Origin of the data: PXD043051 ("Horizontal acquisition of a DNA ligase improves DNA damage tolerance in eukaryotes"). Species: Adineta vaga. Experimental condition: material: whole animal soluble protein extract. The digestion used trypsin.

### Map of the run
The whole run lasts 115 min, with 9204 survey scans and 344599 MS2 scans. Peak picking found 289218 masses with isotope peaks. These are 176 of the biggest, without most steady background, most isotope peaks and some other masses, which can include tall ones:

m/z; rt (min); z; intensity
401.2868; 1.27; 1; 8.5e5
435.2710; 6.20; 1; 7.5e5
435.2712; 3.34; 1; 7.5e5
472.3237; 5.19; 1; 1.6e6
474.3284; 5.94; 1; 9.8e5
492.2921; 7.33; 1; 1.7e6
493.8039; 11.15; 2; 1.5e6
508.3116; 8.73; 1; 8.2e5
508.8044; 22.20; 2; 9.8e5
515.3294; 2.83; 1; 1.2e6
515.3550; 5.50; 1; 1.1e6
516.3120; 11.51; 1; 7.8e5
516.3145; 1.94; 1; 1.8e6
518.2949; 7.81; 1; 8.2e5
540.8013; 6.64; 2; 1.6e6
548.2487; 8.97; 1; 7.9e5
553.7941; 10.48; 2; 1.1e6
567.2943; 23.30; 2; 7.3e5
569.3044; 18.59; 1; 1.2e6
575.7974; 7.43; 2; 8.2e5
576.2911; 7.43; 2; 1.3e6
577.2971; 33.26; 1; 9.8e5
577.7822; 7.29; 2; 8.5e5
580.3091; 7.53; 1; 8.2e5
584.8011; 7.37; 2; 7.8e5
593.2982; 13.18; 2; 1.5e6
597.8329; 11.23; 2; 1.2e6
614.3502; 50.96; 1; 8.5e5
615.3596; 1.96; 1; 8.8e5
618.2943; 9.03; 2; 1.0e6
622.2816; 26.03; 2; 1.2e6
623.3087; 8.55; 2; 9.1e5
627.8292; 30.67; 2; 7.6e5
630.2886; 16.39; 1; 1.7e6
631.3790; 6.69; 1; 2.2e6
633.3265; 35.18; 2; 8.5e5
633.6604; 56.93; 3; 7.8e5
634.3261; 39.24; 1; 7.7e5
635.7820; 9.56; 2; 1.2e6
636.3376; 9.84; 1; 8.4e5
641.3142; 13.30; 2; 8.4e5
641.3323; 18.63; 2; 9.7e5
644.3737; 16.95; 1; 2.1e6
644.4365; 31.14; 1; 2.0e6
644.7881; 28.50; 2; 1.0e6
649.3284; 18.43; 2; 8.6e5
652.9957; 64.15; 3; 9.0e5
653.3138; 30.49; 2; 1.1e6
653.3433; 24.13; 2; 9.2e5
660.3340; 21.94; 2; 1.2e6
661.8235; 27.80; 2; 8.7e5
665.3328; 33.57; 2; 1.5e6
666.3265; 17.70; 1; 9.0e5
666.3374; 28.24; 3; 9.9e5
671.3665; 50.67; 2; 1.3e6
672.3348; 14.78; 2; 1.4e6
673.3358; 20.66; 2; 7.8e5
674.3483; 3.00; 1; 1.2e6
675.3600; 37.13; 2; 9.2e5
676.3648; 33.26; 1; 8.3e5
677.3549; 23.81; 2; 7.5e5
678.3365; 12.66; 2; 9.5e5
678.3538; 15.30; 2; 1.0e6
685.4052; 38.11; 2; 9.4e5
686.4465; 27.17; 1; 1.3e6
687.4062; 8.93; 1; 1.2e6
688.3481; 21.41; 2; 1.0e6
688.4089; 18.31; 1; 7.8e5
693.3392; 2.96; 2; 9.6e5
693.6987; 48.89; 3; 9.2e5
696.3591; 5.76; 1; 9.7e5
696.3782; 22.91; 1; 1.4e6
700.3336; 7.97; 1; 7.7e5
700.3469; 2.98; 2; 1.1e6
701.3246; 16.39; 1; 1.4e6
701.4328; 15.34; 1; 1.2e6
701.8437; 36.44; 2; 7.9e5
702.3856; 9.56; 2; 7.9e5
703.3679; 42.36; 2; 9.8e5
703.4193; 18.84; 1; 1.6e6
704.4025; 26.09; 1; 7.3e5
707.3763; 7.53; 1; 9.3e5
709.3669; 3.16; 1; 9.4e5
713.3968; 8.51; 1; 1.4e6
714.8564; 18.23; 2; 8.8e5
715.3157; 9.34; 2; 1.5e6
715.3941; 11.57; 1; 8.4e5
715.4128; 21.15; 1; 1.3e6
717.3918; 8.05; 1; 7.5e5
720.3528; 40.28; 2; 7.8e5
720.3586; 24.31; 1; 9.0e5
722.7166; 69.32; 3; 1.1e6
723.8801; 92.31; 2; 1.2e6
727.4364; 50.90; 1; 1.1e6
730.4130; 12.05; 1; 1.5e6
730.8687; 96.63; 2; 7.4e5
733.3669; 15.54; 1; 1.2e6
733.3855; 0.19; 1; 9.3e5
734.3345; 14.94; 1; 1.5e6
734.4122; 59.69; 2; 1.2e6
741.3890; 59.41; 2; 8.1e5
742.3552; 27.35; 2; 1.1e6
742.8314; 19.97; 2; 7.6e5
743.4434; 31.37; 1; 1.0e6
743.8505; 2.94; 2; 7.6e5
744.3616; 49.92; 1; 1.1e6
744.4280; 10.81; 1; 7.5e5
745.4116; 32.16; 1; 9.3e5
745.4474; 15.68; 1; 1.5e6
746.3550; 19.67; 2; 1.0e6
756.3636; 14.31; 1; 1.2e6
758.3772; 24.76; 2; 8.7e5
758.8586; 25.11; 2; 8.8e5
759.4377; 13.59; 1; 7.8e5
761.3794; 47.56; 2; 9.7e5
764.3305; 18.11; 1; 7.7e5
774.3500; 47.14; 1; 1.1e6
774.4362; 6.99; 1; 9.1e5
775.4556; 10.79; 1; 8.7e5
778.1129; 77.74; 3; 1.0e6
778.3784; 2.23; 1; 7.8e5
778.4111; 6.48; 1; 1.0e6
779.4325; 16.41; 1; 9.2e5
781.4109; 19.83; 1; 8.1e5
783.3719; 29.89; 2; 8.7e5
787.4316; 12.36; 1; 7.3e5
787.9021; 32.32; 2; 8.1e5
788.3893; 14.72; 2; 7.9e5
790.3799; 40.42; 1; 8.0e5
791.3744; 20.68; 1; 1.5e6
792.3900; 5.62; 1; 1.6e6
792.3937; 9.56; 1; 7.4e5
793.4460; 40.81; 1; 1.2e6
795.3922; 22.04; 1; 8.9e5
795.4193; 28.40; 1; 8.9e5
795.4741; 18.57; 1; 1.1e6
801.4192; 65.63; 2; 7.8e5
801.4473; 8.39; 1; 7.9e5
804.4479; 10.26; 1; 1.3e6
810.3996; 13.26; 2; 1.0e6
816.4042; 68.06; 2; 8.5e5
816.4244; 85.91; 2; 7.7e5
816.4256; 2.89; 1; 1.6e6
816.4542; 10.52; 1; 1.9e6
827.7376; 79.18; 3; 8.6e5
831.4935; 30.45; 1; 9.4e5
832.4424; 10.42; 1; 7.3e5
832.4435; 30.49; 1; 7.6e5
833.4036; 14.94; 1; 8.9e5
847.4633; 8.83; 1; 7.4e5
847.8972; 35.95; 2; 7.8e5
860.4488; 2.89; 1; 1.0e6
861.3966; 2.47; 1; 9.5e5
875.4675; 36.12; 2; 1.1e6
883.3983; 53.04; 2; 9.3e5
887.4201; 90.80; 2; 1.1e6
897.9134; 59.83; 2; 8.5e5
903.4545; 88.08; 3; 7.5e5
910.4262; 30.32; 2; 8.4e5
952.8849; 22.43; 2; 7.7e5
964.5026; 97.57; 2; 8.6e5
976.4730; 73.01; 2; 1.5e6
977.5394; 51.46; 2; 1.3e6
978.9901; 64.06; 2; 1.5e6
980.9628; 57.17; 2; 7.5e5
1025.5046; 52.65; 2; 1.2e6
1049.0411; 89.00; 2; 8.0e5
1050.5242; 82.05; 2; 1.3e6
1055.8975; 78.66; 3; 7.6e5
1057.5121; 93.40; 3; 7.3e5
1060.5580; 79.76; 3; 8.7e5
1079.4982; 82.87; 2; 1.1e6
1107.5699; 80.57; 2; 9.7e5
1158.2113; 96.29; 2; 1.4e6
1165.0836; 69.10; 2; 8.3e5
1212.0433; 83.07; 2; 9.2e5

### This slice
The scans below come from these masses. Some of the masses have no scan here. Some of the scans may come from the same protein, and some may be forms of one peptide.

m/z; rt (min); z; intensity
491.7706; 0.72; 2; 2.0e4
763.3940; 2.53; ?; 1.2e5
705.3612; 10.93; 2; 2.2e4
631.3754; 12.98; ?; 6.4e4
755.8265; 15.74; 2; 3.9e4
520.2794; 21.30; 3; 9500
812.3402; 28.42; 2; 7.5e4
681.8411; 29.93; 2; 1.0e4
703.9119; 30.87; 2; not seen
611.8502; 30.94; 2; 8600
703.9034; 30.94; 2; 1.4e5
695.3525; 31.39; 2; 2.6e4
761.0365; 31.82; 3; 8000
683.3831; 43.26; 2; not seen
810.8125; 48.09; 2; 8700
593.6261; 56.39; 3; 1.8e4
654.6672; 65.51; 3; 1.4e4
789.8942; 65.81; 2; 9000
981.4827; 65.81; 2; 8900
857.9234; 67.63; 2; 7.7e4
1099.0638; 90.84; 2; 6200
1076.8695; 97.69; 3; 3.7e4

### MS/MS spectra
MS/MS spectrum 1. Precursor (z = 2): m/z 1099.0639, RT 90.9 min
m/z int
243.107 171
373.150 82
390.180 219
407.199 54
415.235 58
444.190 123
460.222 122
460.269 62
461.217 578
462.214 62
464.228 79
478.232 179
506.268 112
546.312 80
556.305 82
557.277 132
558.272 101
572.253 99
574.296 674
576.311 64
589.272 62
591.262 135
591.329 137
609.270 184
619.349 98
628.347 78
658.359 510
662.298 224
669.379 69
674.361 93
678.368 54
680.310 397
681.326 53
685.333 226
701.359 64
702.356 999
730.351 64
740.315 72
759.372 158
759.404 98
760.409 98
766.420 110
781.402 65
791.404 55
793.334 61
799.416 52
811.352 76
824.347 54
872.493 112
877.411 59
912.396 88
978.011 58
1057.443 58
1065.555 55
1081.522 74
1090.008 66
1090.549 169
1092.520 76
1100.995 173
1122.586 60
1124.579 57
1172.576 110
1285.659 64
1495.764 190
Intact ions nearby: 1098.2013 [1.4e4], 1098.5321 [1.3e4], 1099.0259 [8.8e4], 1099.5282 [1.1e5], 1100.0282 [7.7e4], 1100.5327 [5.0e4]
Rank 1: NQFALQPQVYNQFLDIMK
Chance of being right: 0.99
Lower-ranked matches: -
Matched peaks: 243.107 is b2; 373.150 is b3-NH3; 390.180 is b3; 444.190 is b4-NH3; 461.217 is b4; 506.268 is y4; 557.277 is b5-NH3; 574.296 is b5; 619.349 is y5; 674.361 is a6; 685.333 is b6-NH3; 702.356 is b6; 730.351 is internal-PQVYNQ; 766.420 is y6; 781.402 is b7-H2O; 799.416 is b7; 978.011 is y16++; 1090.549 is precursor-NH3++; 1172.576 is b10-NH3; 1495.764 is y12
Another precursor seems to contribute: ATYAAMAMTYSYLTPDLWK/2 at m/z 1099.02, with 478.232 is b5; 609.270 is b6; 658.359 is y5; 680.310 is b7; 759.404 is y6; 811.352 is b8; 872.493 is y7; 912.396 is b9; 1122.586 is y9; 1285.659 is y10

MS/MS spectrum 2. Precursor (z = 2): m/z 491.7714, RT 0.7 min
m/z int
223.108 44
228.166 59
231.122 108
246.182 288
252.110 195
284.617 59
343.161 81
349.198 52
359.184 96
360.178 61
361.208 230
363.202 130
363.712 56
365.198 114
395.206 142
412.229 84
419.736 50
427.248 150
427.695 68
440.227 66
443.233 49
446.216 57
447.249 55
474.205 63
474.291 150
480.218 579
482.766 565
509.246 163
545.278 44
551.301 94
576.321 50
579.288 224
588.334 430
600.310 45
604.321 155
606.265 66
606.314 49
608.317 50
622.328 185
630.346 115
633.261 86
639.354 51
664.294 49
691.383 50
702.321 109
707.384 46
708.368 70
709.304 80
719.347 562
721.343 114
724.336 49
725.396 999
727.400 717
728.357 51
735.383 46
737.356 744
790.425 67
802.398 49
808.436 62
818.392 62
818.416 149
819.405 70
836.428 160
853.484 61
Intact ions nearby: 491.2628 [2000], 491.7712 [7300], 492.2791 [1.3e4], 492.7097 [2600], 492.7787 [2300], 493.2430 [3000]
Rank 1: EKHNIDVK
Chance of being right: 0.99
Lower-ranked matches: -
Matched peaks: 246.182 is y2; 252.110 is internal-HN; 343.161 is internal-NID; 360.178 is b6-H2O++; 361.208 is y3; 363.202 is y6++; 395.206 is b3; 427.248 is y7++; 474.291 is y4; 480.218 is internal-HNID; 482.766 is precursor-H2O++; 509.246 is b4; 588.334 is y5; 604.321 is b5-H2O; 622.328 is b5; 707.384 is y6-H2O; 708.368 is y6-NH3; 719.347 is b6-H2O; 725.396 is y6; 737.356 is b6; 808.436 is a7; 818.416 is b7-H2O; 819.405 is b7-NH3; 836.428 is b7; 853.484 is y7

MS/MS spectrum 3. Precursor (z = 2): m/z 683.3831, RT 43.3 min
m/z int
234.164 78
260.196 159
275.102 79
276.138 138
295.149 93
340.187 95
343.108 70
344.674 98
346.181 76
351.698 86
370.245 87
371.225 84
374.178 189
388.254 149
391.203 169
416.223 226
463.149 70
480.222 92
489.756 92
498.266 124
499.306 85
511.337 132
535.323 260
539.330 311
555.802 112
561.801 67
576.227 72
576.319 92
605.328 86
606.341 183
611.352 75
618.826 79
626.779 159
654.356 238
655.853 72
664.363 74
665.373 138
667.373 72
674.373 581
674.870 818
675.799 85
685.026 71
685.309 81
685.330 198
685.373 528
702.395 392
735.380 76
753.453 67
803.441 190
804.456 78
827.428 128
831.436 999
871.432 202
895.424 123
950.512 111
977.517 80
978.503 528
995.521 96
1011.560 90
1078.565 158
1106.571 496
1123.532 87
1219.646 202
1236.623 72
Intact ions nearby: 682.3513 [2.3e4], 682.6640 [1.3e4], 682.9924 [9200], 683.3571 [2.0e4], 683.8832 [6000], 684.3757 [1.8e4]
Rank 1: RPTAIYEFQLK
Chance of being right: 0.99
Lower-ranked matches: -
Matched peaks: 260.196 is y2; 351.698 is b6++; 370.245 is y3-H2O; 371.225 is y3-NH3; 388.254 is y3; 416.223 is b7++; 489.756 is b8++; 511.337 is a5; 535.323 is y4; 539.330 is b5; 605.328 is y10++; 664.363 is y5; 674.373 is precursor-H2O++; 674.870 is precursor-NH3++; 685.373 is b6-NH3; 702.395 is b6; 803.441 is a7; 827.428 is y6; 831.436 is b7; 950.512 is a8; 978.503 is b8; 1011.560 is y8; 1078.565 is a9; 1106.571 is b9; 1219.646 is b10

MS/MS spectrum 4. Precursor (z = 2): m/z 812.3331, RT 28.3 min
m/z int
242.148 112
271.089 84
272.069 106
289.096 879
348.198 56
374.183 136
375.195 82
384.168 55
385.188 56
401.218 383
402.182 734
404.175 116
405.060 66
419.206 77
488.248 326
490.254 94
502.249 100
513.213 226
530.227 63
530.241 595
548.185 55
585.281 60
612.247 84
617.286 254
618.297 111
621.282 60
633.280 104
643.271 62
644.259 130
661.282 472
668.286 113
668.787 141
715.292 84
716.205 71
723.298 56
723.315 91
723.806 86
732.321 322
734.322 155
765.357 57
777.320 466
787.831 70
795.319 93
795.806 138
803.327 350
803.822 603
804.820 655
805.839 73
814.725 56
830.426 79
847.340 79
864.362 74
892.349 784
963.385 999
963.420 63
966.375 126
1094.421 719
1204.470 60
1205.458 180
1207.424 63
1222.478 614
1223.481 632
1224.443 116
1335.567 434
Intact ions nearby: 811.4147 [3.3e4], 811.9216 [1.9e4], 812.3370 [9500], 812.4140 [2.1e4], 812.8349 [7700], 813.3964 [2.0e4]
Rank 1: C[Carbamidomethyl]QIQMADC[Carbamidomethyl]ESPER
Chance of being right: 0.99
Lower-ranked matches: -
Matched peaks: 242.148 is internal-QI; 271.089 is b2-H2O; 272.069 is b2-NH3; 289.096 is b2; 374.183 is a3; 384.168 is b3-H2O; 401.218 is y3; 402.182 is b3; 488.248 is y4; 513.213 is b4-NH3; 530.241 is b4; 617.286 is y5; 643.271 is b5-H2O; 644.259 is b5-NH3; 661.282 is b5; 668.286 is y11++; 668.787 is y11++ isotope; 715.292 is b6-NH3; 723.315 is y12-H2O++; 723.806 is y12-NH3++; 732.321 is b6; 777.320 is y6; 803.327 is precursor-H2O++; 803.822 is precursor-NH3++; 847.340 is b7; 892.349 is y7; 963.385 is y8; 1094.421 is y9; 1204.470 is y10-H2O; 1205.458 is b10-H2O; 1222.478 is y10; 1223.481 is y10 isotope; 1335.567 is y11

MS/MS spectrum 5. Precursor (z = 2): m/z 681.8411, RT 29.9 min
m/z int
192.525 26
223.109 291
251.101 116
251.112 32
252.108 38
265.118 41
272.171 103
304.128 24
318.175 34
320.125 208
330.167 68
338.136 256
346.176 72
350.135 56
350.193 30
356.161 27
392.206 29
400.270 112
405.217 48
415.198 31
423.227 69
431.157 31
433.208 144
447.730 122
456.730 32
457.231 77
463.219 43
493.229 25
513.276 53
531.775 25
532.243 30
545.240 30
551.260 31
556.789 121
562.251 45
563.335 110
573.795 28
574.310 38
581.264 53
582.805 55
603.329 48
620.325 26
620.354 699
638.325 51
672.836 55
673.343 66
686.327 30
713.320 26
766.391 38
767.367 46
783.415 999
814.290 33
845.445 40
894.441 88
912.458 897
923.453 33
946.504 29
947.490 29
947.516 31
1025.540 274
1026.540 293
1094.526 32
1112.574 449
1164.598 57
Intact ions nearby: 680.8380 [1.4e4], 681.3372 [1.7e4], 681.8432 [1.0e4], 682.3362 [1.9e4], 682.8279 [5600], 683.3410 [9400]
Rank 1: SYSIEYGYKPR
Chance of being right: 0.99
Lower-ranked matches: -
Matched peaks: 223.109 is a2; 251.101 is b2; 272.171 is y2; 320.125 is b3-H2O; 330.167 is internal-SIE; 338.136 is b3; 350.135 is internal-EYG; 392.206 is y6++; 400.270 is y3; 433.208 is b4-H2O; 447.730 is y7-H2O++; 456.730 is y7++; 463.219 is internal-IEYG; 493.229 is internal-YSIE; 513.276 is y8++; 556.789 is y9++; 562.251 is b5-H2O; 563.335 is y4; 603.329 is y5-NH3; 620.354 is y5; 638.325 is y10++; 672.836 is precursor-H2O++; 673.343 is precursor-H2O++ isotope; 766.391 is y6-NH3; 783.415 is y6; 894.441 is y7-H2O; 912.458 is y7; 1025.540 is y8; 1026.540 is y8 isotope; 1112.574 is y9

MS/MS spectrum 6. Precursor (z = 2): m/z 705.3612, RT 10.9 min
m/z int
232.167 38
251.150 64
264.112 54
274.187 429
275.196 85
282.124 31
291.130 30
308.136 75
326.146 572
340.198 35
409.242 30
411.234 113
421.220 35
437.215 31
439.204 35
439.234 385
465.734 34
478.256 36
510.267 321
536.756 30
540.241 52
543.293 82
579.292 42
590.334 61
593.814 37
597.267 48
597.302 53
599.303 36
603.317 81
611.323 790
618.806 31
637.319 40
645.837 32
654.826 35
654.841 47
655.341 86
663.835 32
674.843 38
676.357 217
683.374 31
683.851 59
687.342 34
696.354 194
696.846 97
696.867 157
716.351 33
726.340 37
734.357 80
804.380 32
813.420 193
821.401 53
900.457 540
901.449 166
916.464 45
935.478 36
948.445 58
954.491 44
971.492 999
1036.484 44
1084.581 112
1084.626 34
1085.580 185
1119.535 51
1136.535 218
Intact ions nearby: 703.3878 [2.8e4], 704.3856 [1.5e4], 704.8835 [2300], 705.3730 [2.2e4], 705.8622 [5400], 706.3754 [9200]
Rank 1: STHIASHSLSDVR
Chance of being right: 0.99
Lower-ranked matches: -
Matched peaks: 251.150 is internal-HI; 274.187 is y2; 308.136 is b3-H2O; 326.146 is b3; 411.234 is a4; 421.220 is b4-H2O; 439.234 is b4; 510.267 is b5; 579.292 is b6-H2O; 597.302 is b6; 611.323 is y11++; 676.357 is y6; 696.354 is precursor-H2O++; 696.846 is precursor-NH3++; 716.351 is b7-H2O; 734.357 is b7; 813.420 is y7; 821.401 is b8; 900.457 is y8; 916.464 is b9-H2O; 971.492 is y9; 1084.581 is y10; 1136.535 is b11

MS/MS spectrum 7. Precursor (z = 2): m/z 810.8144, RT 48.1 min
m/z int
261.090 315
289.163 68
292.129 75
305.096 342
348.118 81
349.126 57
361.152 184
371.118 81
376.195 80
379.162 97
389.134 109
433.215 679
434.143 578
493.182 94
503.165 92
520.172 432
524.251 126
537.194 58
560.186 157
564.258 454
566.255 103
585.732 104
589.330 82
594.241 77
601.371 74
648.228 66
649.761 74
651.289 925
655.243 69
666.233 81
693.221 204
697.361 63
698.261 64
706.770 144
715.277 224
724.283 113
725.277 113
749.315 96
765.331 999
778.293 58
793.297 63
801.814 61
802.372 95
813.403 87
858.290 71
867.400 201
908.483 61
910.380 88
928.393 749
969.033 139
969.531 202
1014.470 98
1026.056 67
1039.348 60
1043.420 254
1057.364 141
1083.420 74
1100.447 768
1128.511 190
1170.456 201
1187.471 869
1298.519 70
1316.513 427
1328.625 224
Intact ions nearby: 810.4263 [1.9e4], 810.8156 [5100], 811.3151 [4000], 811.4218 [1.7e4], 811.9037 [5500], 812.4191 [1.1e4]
Rank 1: [Acetyl]-MMESGDYNSMGSNR
Chance of being right: 0.99
Lower-ranked matches: -
Matched peaks: 261.090 is internal-ME; 289.163 is y2; 305.096 is b2; 376.195 is y3; 433.215 is y4; 434.143 is b3; 503.165 is b4-H2O; 560.186 is b5-H2O; 564.258 is y5; 585.732 is y11-NH3++; 594.241 is y11++; 649.761 is y12-H2O++; 651.289 is y6; 693.221 is b6; 715.277 is y13-H2O++; 724.283 is y13++; 765.331 is y7; 801.814 is precursor-H2O++; 910.380 is y8-H2O; 928.393 is y8; 1039.348 is b9-H2O; 1043.420 is y9; 1057.364 is b9; 1083.420 is y10-NH3; 1100.447 is y10; 1170.456 is y11-NH3; 1187.471 is y11; 1298.519 is y12-H2O; 1316.513 is y12

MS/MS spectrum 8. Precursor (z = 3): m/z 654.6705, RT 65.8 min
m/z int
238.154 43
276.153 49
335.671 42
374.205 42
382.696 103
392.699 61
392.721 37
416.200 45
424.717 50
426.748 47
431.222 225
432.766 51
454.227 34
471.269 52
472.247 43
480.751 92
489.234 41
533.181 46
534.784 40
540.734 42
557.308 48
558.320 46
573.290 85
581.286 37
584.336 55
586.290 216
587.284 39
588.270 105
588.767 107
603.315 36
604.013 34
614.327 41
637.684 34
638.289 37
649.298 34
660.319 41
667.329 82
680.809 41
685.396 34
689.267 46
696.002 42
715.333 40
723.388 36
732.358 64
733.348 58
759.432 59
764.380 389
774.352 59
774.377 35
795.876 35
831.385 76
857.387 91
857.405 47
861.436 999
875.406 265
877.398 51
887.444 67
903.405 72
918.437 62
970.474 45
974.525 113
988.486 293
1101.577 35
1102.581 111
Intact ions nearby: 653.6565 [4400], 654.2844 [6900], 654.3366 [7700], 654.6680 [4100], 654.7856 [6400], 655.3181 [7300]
Rank 1: LKEWGC[Carbamidomethyl]TIIPPYIDEK
Chance of being right: 0.99
Lower-ranked matches: -
Matched peaks: 276.153 is y2; 374.205 is internal-PYI; 382.696 is y6++; 431.222 is y7++; 489.234 is internal-PYID; 533.181 is internal-EWGC[Carbamidomethyl]; 557.308 is b4; 586.290 is internal-PPYID; 614.327 is b5; 667.329 is y5; 715.333 is internal-PPYIDE; 764.380 is y6; 774.352 is b6; 857.405 is b7-H2O; 861.436 is y7; 875.406 is b7; 970.474 is b8-H2O; 974.525 is y8; 988.486 is b8; 1101.577 is b9

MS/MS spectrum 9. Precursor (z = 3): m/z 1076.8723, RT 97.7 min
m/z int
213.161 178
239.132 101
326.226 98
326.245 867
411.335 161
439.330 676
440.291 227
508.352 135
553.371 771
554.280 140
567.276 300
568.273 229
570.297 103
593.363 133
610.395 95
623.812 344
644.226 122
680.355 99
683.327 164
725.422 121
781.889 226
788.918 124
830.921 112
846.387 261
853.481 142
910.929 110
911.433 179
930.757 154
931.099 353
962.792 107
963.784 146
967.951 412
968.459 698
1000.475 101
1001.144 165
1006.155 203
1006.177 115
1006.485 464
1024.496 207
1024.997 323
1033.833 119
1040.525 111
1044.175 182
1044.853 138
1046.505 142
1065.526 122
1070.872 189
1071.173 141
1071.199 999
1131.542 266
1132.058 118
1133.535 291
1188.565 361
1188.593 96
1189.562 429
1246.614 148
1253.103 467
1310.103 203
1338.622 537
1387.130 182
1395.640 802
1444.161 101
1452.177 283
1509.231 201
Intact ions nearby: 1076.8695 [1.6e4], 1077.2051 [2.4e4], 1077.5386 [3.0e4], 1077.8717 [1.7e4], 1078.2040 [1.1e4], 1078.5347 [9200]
Rank 1: not identified

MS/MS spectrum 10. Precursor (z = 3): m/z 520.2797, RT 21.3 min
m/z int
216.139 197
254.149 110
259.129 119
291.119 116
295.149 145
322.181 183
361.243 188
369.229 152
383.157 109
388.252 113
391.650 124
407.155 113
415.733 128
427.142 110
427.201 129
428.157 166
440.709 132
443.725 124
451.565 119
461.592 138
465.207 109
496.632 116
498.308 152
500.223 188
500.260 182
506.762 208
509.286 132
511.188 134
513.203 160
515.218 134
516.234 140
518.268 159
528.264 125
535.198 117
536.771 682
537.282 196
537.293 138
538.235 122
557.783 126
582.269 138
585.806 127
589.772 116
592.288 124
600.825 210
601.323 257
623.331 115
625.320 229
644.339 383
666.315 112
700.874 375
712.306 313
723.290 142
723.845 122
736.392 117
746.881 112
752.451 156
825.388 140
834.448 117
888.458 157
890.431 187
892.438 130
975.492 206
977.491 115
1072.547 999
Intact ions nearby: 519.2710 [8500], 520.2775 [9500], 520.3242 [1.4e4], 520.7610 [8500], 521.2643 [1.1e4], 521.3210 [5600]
Rank 1: SAISKPSEFNHITK
Chance of being right: 0.99
Lower-ranked matches: -
Matched peaks: 254.149 is b3-H2O; 361.243 is y3; 498.308 is y4; 528.264 is y9-NH3++; 536.771 is y9++; 600.825 is y10++; 601.323 is y10++ isotope; 644.339 is y11++; 700.874 is y12++; 712.306 is internal-PSEFNH; 736.392 is y13++; 888.458 is y7; 975.492 is y8; 1072.547 is y9

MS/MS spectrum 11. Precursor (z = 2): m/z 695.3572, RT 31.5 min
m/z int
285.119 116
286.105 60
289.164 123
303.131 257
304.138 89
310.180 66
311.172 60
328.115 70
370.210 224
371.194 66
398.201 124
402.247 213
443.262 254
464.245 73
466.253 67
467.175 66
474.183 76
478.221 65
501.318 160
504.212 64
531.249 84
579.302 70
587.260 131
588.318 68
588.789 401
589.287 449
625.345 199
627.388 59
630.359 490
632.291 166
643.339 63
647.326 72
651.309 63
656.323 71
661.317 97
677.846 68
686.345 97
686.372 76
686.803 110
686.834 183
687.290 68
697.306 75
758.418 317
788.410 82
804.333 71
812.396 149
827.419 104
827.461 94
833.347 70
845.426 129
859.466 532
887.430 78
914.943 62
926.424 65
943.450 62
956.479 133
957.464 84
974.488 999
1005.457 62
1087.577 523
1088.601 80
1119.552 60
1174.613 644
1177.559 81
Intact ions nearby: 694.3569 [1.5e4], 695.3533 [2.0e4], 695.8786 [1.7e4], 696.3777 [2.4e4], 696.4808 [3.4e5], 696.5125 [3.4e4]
Rank 1: SQSIDTQEVINR
Chance of being right: 0.99
Lower-ranked matches: -
Matched peaks: 285.119 is b3-H2O; 286.105 is b3-NH3; 289.164 is y2; 303.131 is b3; 398.201 is b4-H2O; 402.247 is y3; 474.183 is internal-DTQE; 501.318 is y4; 630.359 is y5; 632.291 is b6; 686.345 is precursor-H2O++; 758.418 is y6; 859.466 is y7; 956.479 is y8-H2O; 957.464 is y8-NH3; 974.488 is y8; 1087.577 is y9; 1174.613 is y10

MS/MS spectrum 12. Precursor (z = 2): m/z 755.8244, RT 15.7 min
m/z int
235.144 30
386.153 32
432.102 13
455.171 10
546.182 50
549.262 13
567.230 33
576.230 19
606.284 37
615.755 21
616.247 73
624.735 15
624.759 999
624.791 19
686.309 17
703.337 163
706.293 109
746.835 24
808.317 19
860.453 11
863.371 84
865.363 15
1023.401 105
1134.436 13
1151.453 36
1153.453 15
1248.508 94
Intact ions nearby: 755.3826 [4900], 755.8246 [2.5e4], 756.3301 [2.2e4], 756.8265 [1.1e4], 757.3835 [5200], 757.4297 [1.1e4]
Rank 1: VYPQC[Carbamidomethyl]C[Carbamidomethyl]PGGSTER
Chance of being right: 0.99
Lower-ranked matches: -
Matched peaks: 235.144 is a2; 546.182 is internal-PQC[Carbamidomethyl]C[Carbamidomethyl]; 549.262 is y5; 567.230 is y10-H2O++; 576.230 is y10++; 606.284 is y6; 615.755 is y11-H2O++; 616.247 is y11-NH3++; 624.759 is y11++; 686.309 is y7-NH3; 703.337 is y7; 706.293 is y12++; 808.317 is b6; 863.371 is y8; 1023.401 is y9; 1134.436 is y10-NH3; 1151.453 is y10; 1248.508 is y11

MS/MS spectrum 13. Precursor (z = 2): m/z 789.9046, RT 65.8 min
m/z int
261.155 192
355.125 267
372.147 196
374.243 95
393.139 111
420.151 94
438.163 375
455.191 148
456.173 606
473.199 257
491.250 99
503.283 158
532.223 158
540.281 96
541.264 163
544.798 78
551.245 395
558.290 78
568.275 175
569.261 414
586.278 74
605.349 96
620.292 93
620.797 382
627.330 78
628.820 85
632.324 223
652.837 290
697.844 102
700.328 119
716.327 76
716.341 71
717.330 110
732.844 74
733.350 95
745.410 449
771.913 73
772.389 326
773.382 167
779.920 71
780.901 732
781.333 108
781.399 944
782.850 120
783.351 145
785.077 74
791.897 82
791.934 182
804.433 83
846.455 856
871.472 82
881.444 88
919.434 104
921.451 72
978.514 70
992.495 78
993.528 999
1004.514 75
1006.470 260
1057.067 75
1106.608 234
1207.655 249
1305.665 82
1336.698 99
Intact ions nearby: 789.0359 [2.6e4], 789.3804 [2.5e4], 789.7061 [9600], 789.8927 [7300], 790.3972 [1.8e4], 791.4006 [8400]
Rank 1: unknown

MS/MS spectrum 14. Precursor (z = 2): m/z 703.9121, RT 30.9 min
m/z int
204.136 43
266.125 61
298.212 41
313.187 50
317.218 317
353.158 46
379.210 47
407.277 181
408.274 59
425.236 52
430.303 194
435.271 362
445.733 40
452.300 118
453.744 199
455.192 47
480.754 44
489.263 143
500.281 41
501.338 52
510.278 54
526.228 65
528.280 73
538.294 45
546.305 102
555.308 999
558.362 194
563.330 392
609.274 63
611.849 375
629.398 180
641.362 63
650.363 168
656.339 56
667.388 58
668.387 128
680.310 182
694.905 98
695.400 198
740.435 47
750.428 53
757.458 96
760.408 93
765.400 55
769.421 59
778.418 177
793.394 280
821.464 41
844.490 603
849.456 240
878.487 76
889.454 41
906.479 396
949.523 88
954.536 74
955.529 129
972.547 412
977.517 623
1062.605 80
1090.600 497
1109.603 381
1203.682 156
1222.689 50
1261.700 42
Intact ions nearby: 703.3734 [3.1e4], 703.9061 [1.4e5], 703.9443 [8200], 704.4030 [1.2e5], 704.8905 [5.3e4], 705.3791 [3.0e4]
Rank 1: ALIHQSQAGALIGK
Chance of being right: 0.99
Lower-ranked matches: -
Matched peaks: 204.136 is y2; 266.125 is internal-HQ; 298.212 is b3; 313.187 is internal-AGAL; 317.218 is y3; 353.158 is internal-HQS; 379.210 is internal-IHQ; 407.277 is a4; 425.236 is b8++; 430.303 is y4; 435.271 is b4; 453.744 is b9++; 480.754 is b10-NH3++; 489.263 is b10++; 501.338 is y5; 546.305 is b5-NH3; 555.308 is y11++; 558.362 is y6; 563.330 is b5; 611.849 is y12++; 629.398 is y7; 650.363 is b6; 668.387 is y13++; 694.905 is precursor-H2O++; 695.400 is precursor-NH3++; 740.435 is y8-NH3; 750.428 is a7; 757.458 is y8; 760.408 is b7-H2O; 778.418 is b7; 821.464 is a8; 844.490 is y9; 849.456 is b8; 878.487 is a9; 889.454 is b9-NH3; 906.479 is b9; 949.523 is a10; 954.536 is y10-H2O; 955.529 is y10-NH3; 972.547 is y10; 977.517 is b10; 1062.605 is a11; 1090.600 is b11; 1109.603 is y11; 1203.682 is b12; 1222.689 is y12

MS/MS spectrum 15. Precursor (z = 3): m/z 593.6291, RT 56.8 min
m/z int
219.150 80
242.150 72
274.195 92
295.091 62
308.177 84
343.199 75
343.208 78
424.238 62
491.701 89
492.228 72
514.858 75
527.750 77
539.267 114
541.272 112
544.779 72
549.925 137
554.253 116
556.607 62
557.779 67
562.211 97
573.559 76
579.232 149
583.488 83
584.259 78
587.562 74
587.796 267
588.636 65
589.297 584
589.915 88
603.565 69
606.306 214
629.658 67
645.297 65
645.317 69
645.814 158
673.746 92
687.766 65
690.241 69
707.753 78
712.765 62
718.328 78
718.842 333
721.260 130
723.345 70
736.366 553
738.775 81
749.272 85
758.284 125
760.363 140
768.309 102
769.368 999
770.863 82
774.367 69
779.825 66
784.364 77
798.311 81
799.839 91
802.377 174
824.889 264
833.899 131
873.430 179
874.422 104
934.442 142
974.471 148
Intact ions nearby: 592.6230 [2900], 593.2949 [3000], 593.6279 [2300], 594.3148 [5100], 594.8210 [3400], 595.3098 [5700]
Rank 1: LQTFDSLTHFPSETR
Chance of being right: 0.99
Lower-ranked matches: -
Matched peaks: 242.150 is b2; 343.199 is b3; 587.796 is y10++; 589.297 is y5; 645.317 is y11++; 718.842 is y12++; 736.366 is y6; 760.363 is y13-H2O++; 769.368 is y13++; 824.889 is y14-NH3++; 873.430 is y7; 974.471 is y8

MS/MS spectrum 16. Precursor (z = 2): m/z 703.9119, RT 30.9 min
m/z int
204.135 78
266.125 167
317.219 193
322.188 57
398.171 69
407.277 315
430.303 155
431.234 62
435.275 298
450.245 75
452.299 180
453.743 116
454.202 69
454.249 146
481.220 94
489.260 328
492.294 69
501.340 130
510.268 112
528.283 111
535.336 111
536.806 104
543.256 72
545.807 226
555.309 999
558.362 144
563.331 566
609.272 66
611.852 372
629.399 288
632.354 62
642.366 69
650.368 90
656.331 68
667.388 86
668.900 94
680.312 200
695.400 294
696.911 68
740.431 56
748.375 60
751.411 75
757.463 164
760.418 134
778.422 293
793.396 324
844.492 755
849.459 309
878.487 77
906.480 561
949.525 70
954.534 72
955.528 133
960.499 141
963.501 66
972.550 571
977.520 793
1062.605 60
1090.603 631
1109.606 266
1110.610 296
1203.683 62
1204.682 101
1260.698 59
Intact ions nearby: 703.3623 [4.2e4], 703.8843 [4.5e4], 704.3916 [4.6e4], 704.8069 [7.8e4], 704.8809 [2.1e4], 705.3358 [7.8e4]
Same precursor as scan 14 and at about the same time. Recurring here: that scan's y6, y7, y8, y9, y10, y11, y11++ and y12++.
Rank 1: ALIHQSQAGALIGK
Chance of being right: 0.99
Lower-ranked matches: -
Matched peaks: 204.135 is y2; 266.125 is internal-HQ; 317.219 is y3; 407.277 is a4; 430.303 is y4; 435.275 is b4; 453.743 is b9++; 481.220 is internal-HQSQ; 489.260 is b10++; 492.294 is internal-LIHQ; 501.340 is y5; 535.336 is a5; 536.806 is b11-H2O++; 545.807 is b11++; 555.309 is y11++; 558.362 is y6; 563.331 is b5; 611.852 is y12++; 629.399 is y7; 632.354 is b6-H2O; 650.368 is b6; 695.400 is precursor-NH3++; 740.431 is y8-NH3; 757.463 is y8; 760.418 is b7-H2O; 778.422 is b7; 844.492 is y9; 849.459 is b8; 878.487 is a9; 906.480 is b9; 949.525 is a10; 954.534 is y10-H2O; 955.528 is y10-NH3; 960.499 is b10-NH3; 972.550 is y10; 977.520 is b10; 1062.605 is a11; 1090.603 is b11; 1109.606 is y11; 1110.610 is y11 isotope; 1203.683 is b12; 1204.682 is y12-H2O; 1260.698 is b13

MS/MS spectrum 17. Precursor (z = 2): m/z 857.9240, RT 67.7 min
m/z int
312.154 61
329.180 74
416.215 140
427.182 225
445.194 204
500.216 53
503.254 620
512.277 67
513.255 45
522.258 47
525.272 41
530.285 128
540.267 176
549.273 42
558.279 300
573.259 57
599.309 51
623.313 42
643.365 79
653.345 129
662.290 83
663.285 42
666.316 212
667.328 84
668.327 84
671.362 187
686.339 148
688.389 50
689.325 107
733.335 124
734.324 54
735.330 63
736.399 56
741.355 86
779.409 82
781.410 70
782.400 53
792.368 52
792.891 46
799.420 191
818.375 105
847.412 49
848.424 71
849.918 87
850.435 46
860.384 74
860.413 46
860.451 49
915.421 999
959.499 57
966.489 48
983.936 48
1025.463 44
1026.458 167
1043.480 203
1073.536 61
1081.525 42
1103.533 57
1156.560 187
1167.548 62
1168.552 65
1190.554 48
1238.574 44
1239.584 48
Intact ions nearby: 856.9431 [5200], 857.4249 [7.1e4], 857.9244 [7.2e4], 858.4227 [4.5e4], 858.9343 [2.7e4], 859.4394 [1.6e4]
Rank 1: IQSFASDWIYPSGSR picked at isotope +1
Chance of being right: 0.90
Lower-ranked matches: -
Matched peaks: 312.154 is b3-NH3; 329.180 is b3; 503.254 is y5; 666.316 is y6; 1238.574 is y11; 1239.584 is y11 isotope

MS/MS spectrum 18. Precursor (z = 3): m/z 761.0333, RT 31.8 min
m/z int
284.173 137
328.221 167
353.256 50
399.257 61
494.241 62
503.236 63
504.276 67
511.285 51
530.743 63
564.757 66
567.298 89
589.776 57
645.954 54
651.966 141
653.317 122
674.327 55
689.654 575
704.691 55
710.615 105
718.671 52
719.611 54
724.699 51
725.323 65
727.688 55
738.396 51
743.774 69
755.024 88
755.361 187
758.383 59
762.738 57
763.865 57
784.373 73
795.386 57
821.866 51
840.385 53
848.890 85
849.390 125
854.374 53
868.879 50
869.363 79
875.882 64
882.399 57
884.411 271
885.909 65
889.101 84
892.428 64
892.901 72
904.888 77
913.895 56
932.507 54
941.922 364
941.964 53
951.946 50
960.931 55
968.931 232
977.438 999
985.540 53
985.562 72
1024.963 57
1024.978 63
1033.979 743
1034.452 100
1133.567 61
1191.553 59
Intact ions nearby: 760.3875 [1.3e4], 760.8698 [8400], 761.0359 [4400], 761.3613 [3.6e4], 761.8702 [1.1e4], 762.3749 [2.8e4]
Rank 1: TLIADAEFDREQHDEVQHK
Chance of being right: 0.99
Lower-ranked matches: -
Matched peaks: 284.173 is y2; 328.221 is b3; 399.257 is b4; 651.966 is y16+++; 653.317 is y10++; 689.654 is y17+++; 755.024 is precursor-H2O+++; 755.361 is y6; 763.865 is b13++; 784.373 is y12++; 840.385 is y13-NH3++; 848.890 is y13++; 849.390 is y13++ isotope; 875.882 is y14-NH3++; 884.411 is y14++; 885.909 is b15++; 892.428 is y7; 941.922 is y15++; 968.931 is y16-NH3++; 977.438 is y16++; 1024.978 is y17-H2O++; 1033.979 is y17++

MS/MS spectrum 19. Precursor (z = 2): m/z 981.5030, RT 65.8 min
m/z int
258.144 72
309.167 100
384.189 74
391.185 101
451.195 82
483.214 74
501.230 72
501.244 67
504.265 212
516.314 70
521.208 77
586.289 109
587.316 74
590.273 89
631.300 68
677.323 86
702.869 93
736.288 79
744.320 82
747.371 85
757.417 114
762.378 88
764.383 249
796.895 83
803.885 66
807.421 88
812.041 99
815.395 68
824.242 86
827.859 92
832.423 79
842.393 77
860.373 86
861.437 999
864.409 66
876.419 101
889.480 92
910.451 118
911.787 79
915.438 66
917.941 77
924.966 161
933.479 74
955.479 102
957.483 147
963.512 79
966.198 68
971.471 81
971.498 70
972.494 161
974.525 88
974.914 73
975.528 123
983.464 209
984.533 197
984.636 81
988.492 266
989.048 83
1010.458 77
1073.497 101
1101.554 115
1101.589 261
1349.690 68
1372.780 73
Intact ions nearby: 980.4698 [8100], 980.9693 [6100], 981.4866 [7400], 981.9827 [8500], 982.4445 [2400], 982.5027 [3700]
The same neutral mass as scan 8, in a different charge state and at about the same time. Shared peaks include that scan's b8, b9, y6, y7 and y8.
Rank 1: LKEWGC[Carbamidomethyl]TIIPPYIDEK
Chance of being right: 0.90
Lower-ranked matches: -
Matched peaks: 258.144 is y2-H2O; 391.185 is y3; 501.244 is internal-KEWG; 504.265 is y4; 586.289 is internal-PPYID; 747.371 is y6-NH3; 764.383 is y6; 861.437 is y7; 924.966 is y15++; 957.483 is y8-NH3; 971.471 is b8-NH3; 972.494 is precursor-H2O++; 974.525 is y8; 988.492 is b8; 1101.589 is b9

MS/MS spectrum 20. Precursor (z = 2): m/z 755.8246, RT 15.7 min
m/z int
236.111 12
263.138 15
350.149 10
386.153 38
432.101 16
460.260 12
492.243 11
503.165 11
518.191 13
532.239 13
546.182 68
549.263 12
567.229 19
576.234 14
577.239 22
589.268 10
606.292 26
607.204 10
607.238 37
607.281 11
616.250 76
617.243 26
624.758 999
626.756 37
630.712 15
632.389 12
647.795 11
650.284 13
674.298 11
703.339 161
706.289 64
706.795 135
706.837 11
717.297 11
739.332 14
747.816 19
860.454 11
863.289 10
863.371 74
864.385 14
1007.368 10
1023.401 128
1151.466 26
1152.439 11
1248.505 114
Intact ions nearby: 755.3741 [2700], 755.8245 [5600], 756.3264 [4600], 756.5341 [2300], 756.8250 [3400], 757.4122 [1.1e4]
The same precursor as scan 12 and at about the same time. Recurring here: scan 12's y7, y8, y9, y10, y10++, y11, y11++ and y12++.
Rank 1: VYPQC[Carbamidomethyl]C[Carbamidomethyl]PGGSTER
Chance of being right: 0.99
Lower-ranked matches: -
Matched peaks: 263.138 is b2; 386.153 is internal-PQC[Carbamidomethyl]; 492.243 is y4; 532.239 is y5-NH3; 546.182 is internal-PQC[Carbamidomethyl]C[Carbamidomethyl]; 549.263 is y5; 567.229 is y10-H2O++; 576.234 is y10++; 589.268 is y6-NH3; 606.292 is y6; 616.250 is y11-NH3++; 624.758 is y11++; 703.339 is y7; 706.289 is y12++; 863.371 is y8; 1023.401 is y9; 1151.466 is y10; 1248.505 is y11

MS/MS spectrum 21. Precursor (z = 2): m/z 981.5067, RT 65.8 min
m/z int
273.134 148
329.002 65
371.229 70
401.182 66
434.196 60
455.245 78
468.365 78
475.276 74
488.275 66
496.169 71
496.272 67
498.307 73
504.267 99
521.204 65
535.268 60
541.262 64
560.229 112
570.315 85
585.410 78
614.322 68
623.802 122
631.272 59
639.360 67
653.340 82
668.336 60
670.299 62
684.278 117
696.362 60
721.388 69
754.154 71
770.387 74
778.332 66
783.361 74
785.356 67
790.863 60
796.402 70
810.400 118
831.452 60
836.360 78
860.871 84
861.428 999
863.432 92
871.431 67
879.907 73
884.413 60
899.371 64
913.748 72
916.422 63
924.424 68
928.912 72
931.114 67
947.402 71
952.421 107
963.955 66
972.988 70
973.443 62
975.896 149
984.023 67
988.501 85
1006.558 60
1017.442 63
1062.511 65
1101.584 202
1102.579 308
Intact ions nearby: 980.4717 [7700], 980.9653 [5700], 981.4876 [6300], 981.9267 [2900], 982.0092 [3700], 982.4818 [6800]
The same precursor as scan 19 and at about the same time. The peaks in common include that scan's b8, b9, y4 and y7.
Rank 1: LKEWGC[Carbamidomethyl]TIIPPYIDEK
Chance of being right: 0.90
Lower-ranked matches: -
Matched peaks: 371.229 is b3; 504.267 is y4; 614.322 is b5; 796.402 is y13++; 861.428 is y7; 972.988 is precursor-NH3++; 988.501 is b8; 1101.584 is b9

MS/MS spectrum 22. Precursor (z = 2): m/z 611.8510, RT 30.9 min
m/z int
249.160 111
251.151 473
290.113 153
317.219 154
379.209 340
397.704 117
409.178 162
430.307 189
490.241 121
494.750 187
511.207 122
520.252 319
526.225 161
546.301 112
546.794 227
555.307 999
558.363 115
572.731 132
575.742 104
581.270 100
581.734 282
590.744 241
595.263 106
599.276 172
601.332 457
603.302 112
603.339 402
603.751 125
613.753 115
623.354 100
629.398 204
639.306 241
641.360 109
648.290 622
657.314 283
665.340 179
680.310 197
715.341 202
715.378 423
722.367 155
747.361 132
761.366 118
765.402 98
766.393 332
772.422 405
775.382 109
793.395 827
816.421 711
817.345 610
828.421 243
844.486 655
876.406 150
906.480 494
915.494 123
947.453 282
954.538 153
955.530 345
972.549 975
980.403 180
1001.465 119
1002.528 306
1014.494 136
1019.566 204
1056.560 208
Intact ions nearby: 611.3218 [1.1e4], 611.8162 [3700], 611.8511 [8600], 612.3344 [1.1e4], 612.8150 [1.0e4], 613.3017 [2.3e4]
Compared with scan 16, the neutral mass is about 184.12 Da lighter. The peaks in common include scan 16's y3, y4, y6, y7, y9, y10 and y11++. Moved by the same mass: scan 16's b4 to 251.151 (b2 here), b5 to 379.209 (b3 here), b8 to 665.340 (b6 here), b10 to 793.395 (b8 here), b11 to 906.480 (b9 here).
Rank 1: IHQSQAGALIGK
Chance of being right: 0.99
Lower-ranked matches: -
Matched peaks: 251.151 is b2; 317.219 is y3; 379.209 is b3; 430.307 is y4; 546.301 is y11-H2O++; 546.794 is y11-NH3++; 555.307 is y11++; 558.363 is y6; 603.339 is precursor-NH3++; 629.398 is y7; 665.340 is b6; 765.402 is a8; 775.382 is b8-H2O; 793.395 is b8; 844.486 is y9; 906.480 is b9; 954.538 is y10-H2O; 955.530 is y10-NH3; 972.549 is y10; 1019.566 is b10

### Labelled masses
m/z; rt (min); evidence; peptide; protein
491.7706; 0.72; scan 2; EKHNIDVK; K Homology domain-containing protein (A0A814TD11)
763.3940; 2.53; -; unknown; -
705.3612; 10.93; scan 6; STHIASHSLSDVR; COMM domain-containing protein (A0A814U287)
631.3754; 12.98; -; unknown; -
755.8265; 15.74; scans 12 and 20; VYPQC[Carbamidomethyl]C[Carbamidomethyl]PGGSTER; a variant or close relative of K Homology domain-containing protein (A0A814TD11)
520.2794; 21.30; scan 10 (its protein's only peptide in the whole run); SAISKPSEFNHITK; Ig-like domain-containing protein (A0A814REU0) (rests on one peptide)
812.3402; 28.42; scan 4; C[Carbamidomethyl]QIQMADC[Carbamidomethyl]ESPER; K Homology domain-containing protein (A0A814TD11)
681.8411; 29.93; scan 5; SYSIEYGYKPR; Biopterin-dependent aromatic amino acid hydroxylase family profile domain-containing protein (A0A815F5X9)
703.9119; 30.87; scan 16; ALIHQSQAGALIGK; K Homology domain-containing protein (A0A814TD11)
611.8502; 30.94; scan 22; IHQSQAGALIGK; K Homology domain-containing protein (A0A814TD11)
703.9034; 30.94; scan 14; ALIHQSQAGALIGK; K Homology domain-containing protein (A0A814TD11)
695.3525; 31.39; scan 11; SQSIDTQEVINR; K Homology domain-containing protein (A0A814TD11)
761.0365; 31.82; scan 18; TLIADAEFDREQHDEVQHK; Biopterin-dependent aromatic amino acid hydroxylase family profile domain-containing protein (A0A815F5X9)
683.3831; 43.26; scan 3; RPTAIYEFQLK; COMM domain-containing protein (A0A814U287)
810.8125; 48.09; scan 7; [Acetyl]-MMESGDYNSMGSNR; K Homology domain-containing protein (A0A814TD11)
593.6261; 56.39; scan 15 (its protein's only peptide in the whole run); LQTFDSLTHFPSETR; RING-type domain-containing protein (A0A814P3A3) (rests on one peptide)
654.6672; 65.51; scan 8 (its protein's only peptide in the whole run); LKEWGC[Carbamidomethyl]TIIPPYIDEK; Flavoprotein domain-containing protein (A0A816AQX6) (rests on one peptide)
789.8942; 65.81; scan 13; unknown; -
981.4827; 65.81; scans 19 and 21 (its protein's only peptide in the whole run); LKEWGC[Carbamidomethyl]TIIPPYIDEK; Flavoprotein domain-containing protein (A0A816AQX6) (rests on one peptide)
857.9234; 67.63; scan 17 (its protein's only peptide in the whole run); IQSFASDWIYPSGSR picked at isotope +1; RING-type domain-containing protein (A0A814P3A3) (rests on one peptide)
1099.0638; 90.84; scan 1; NQFALQPQVYNQFLDIMK; K Homology domain-containing protein (A0A814TD11)
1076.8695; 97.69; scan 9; unknown; -

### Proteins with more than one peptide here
- Scans 1, 2, 4, 7, 11, 12, 14, 16, 20 and 22: 8 peptides of K Homology domain-containing protein (JYZ213_LOCUS24581, A0A814TD11, Adineta steineri) or of its close relatives.
- Scans 3 and 6: 2 peptides of COMM domain-containing protein (EDS130_LOCUS23577, A0A814U287, Adineta ricciae). These scans cover residues 130-142 and 159-169 of its 217 residues.
- Scans 5 and 18: 2 peptides of Biopterin-dependent aromatic amino acid hydroxylase family profile domain-containing protein (EDS130_LOCUS31694, A0A815F5X9, Adineta ricciae). These scans cover residues 16-26 and 29-47 of its 516 residues.
- Scans 15 and 17: 2 peptides of RING-type domain-containing protein (EDS130_LOCUS19974, A0A814P3A3, Adineta ricciae). These scans cover residues 24-38 and 864-878 of its 1064 residues.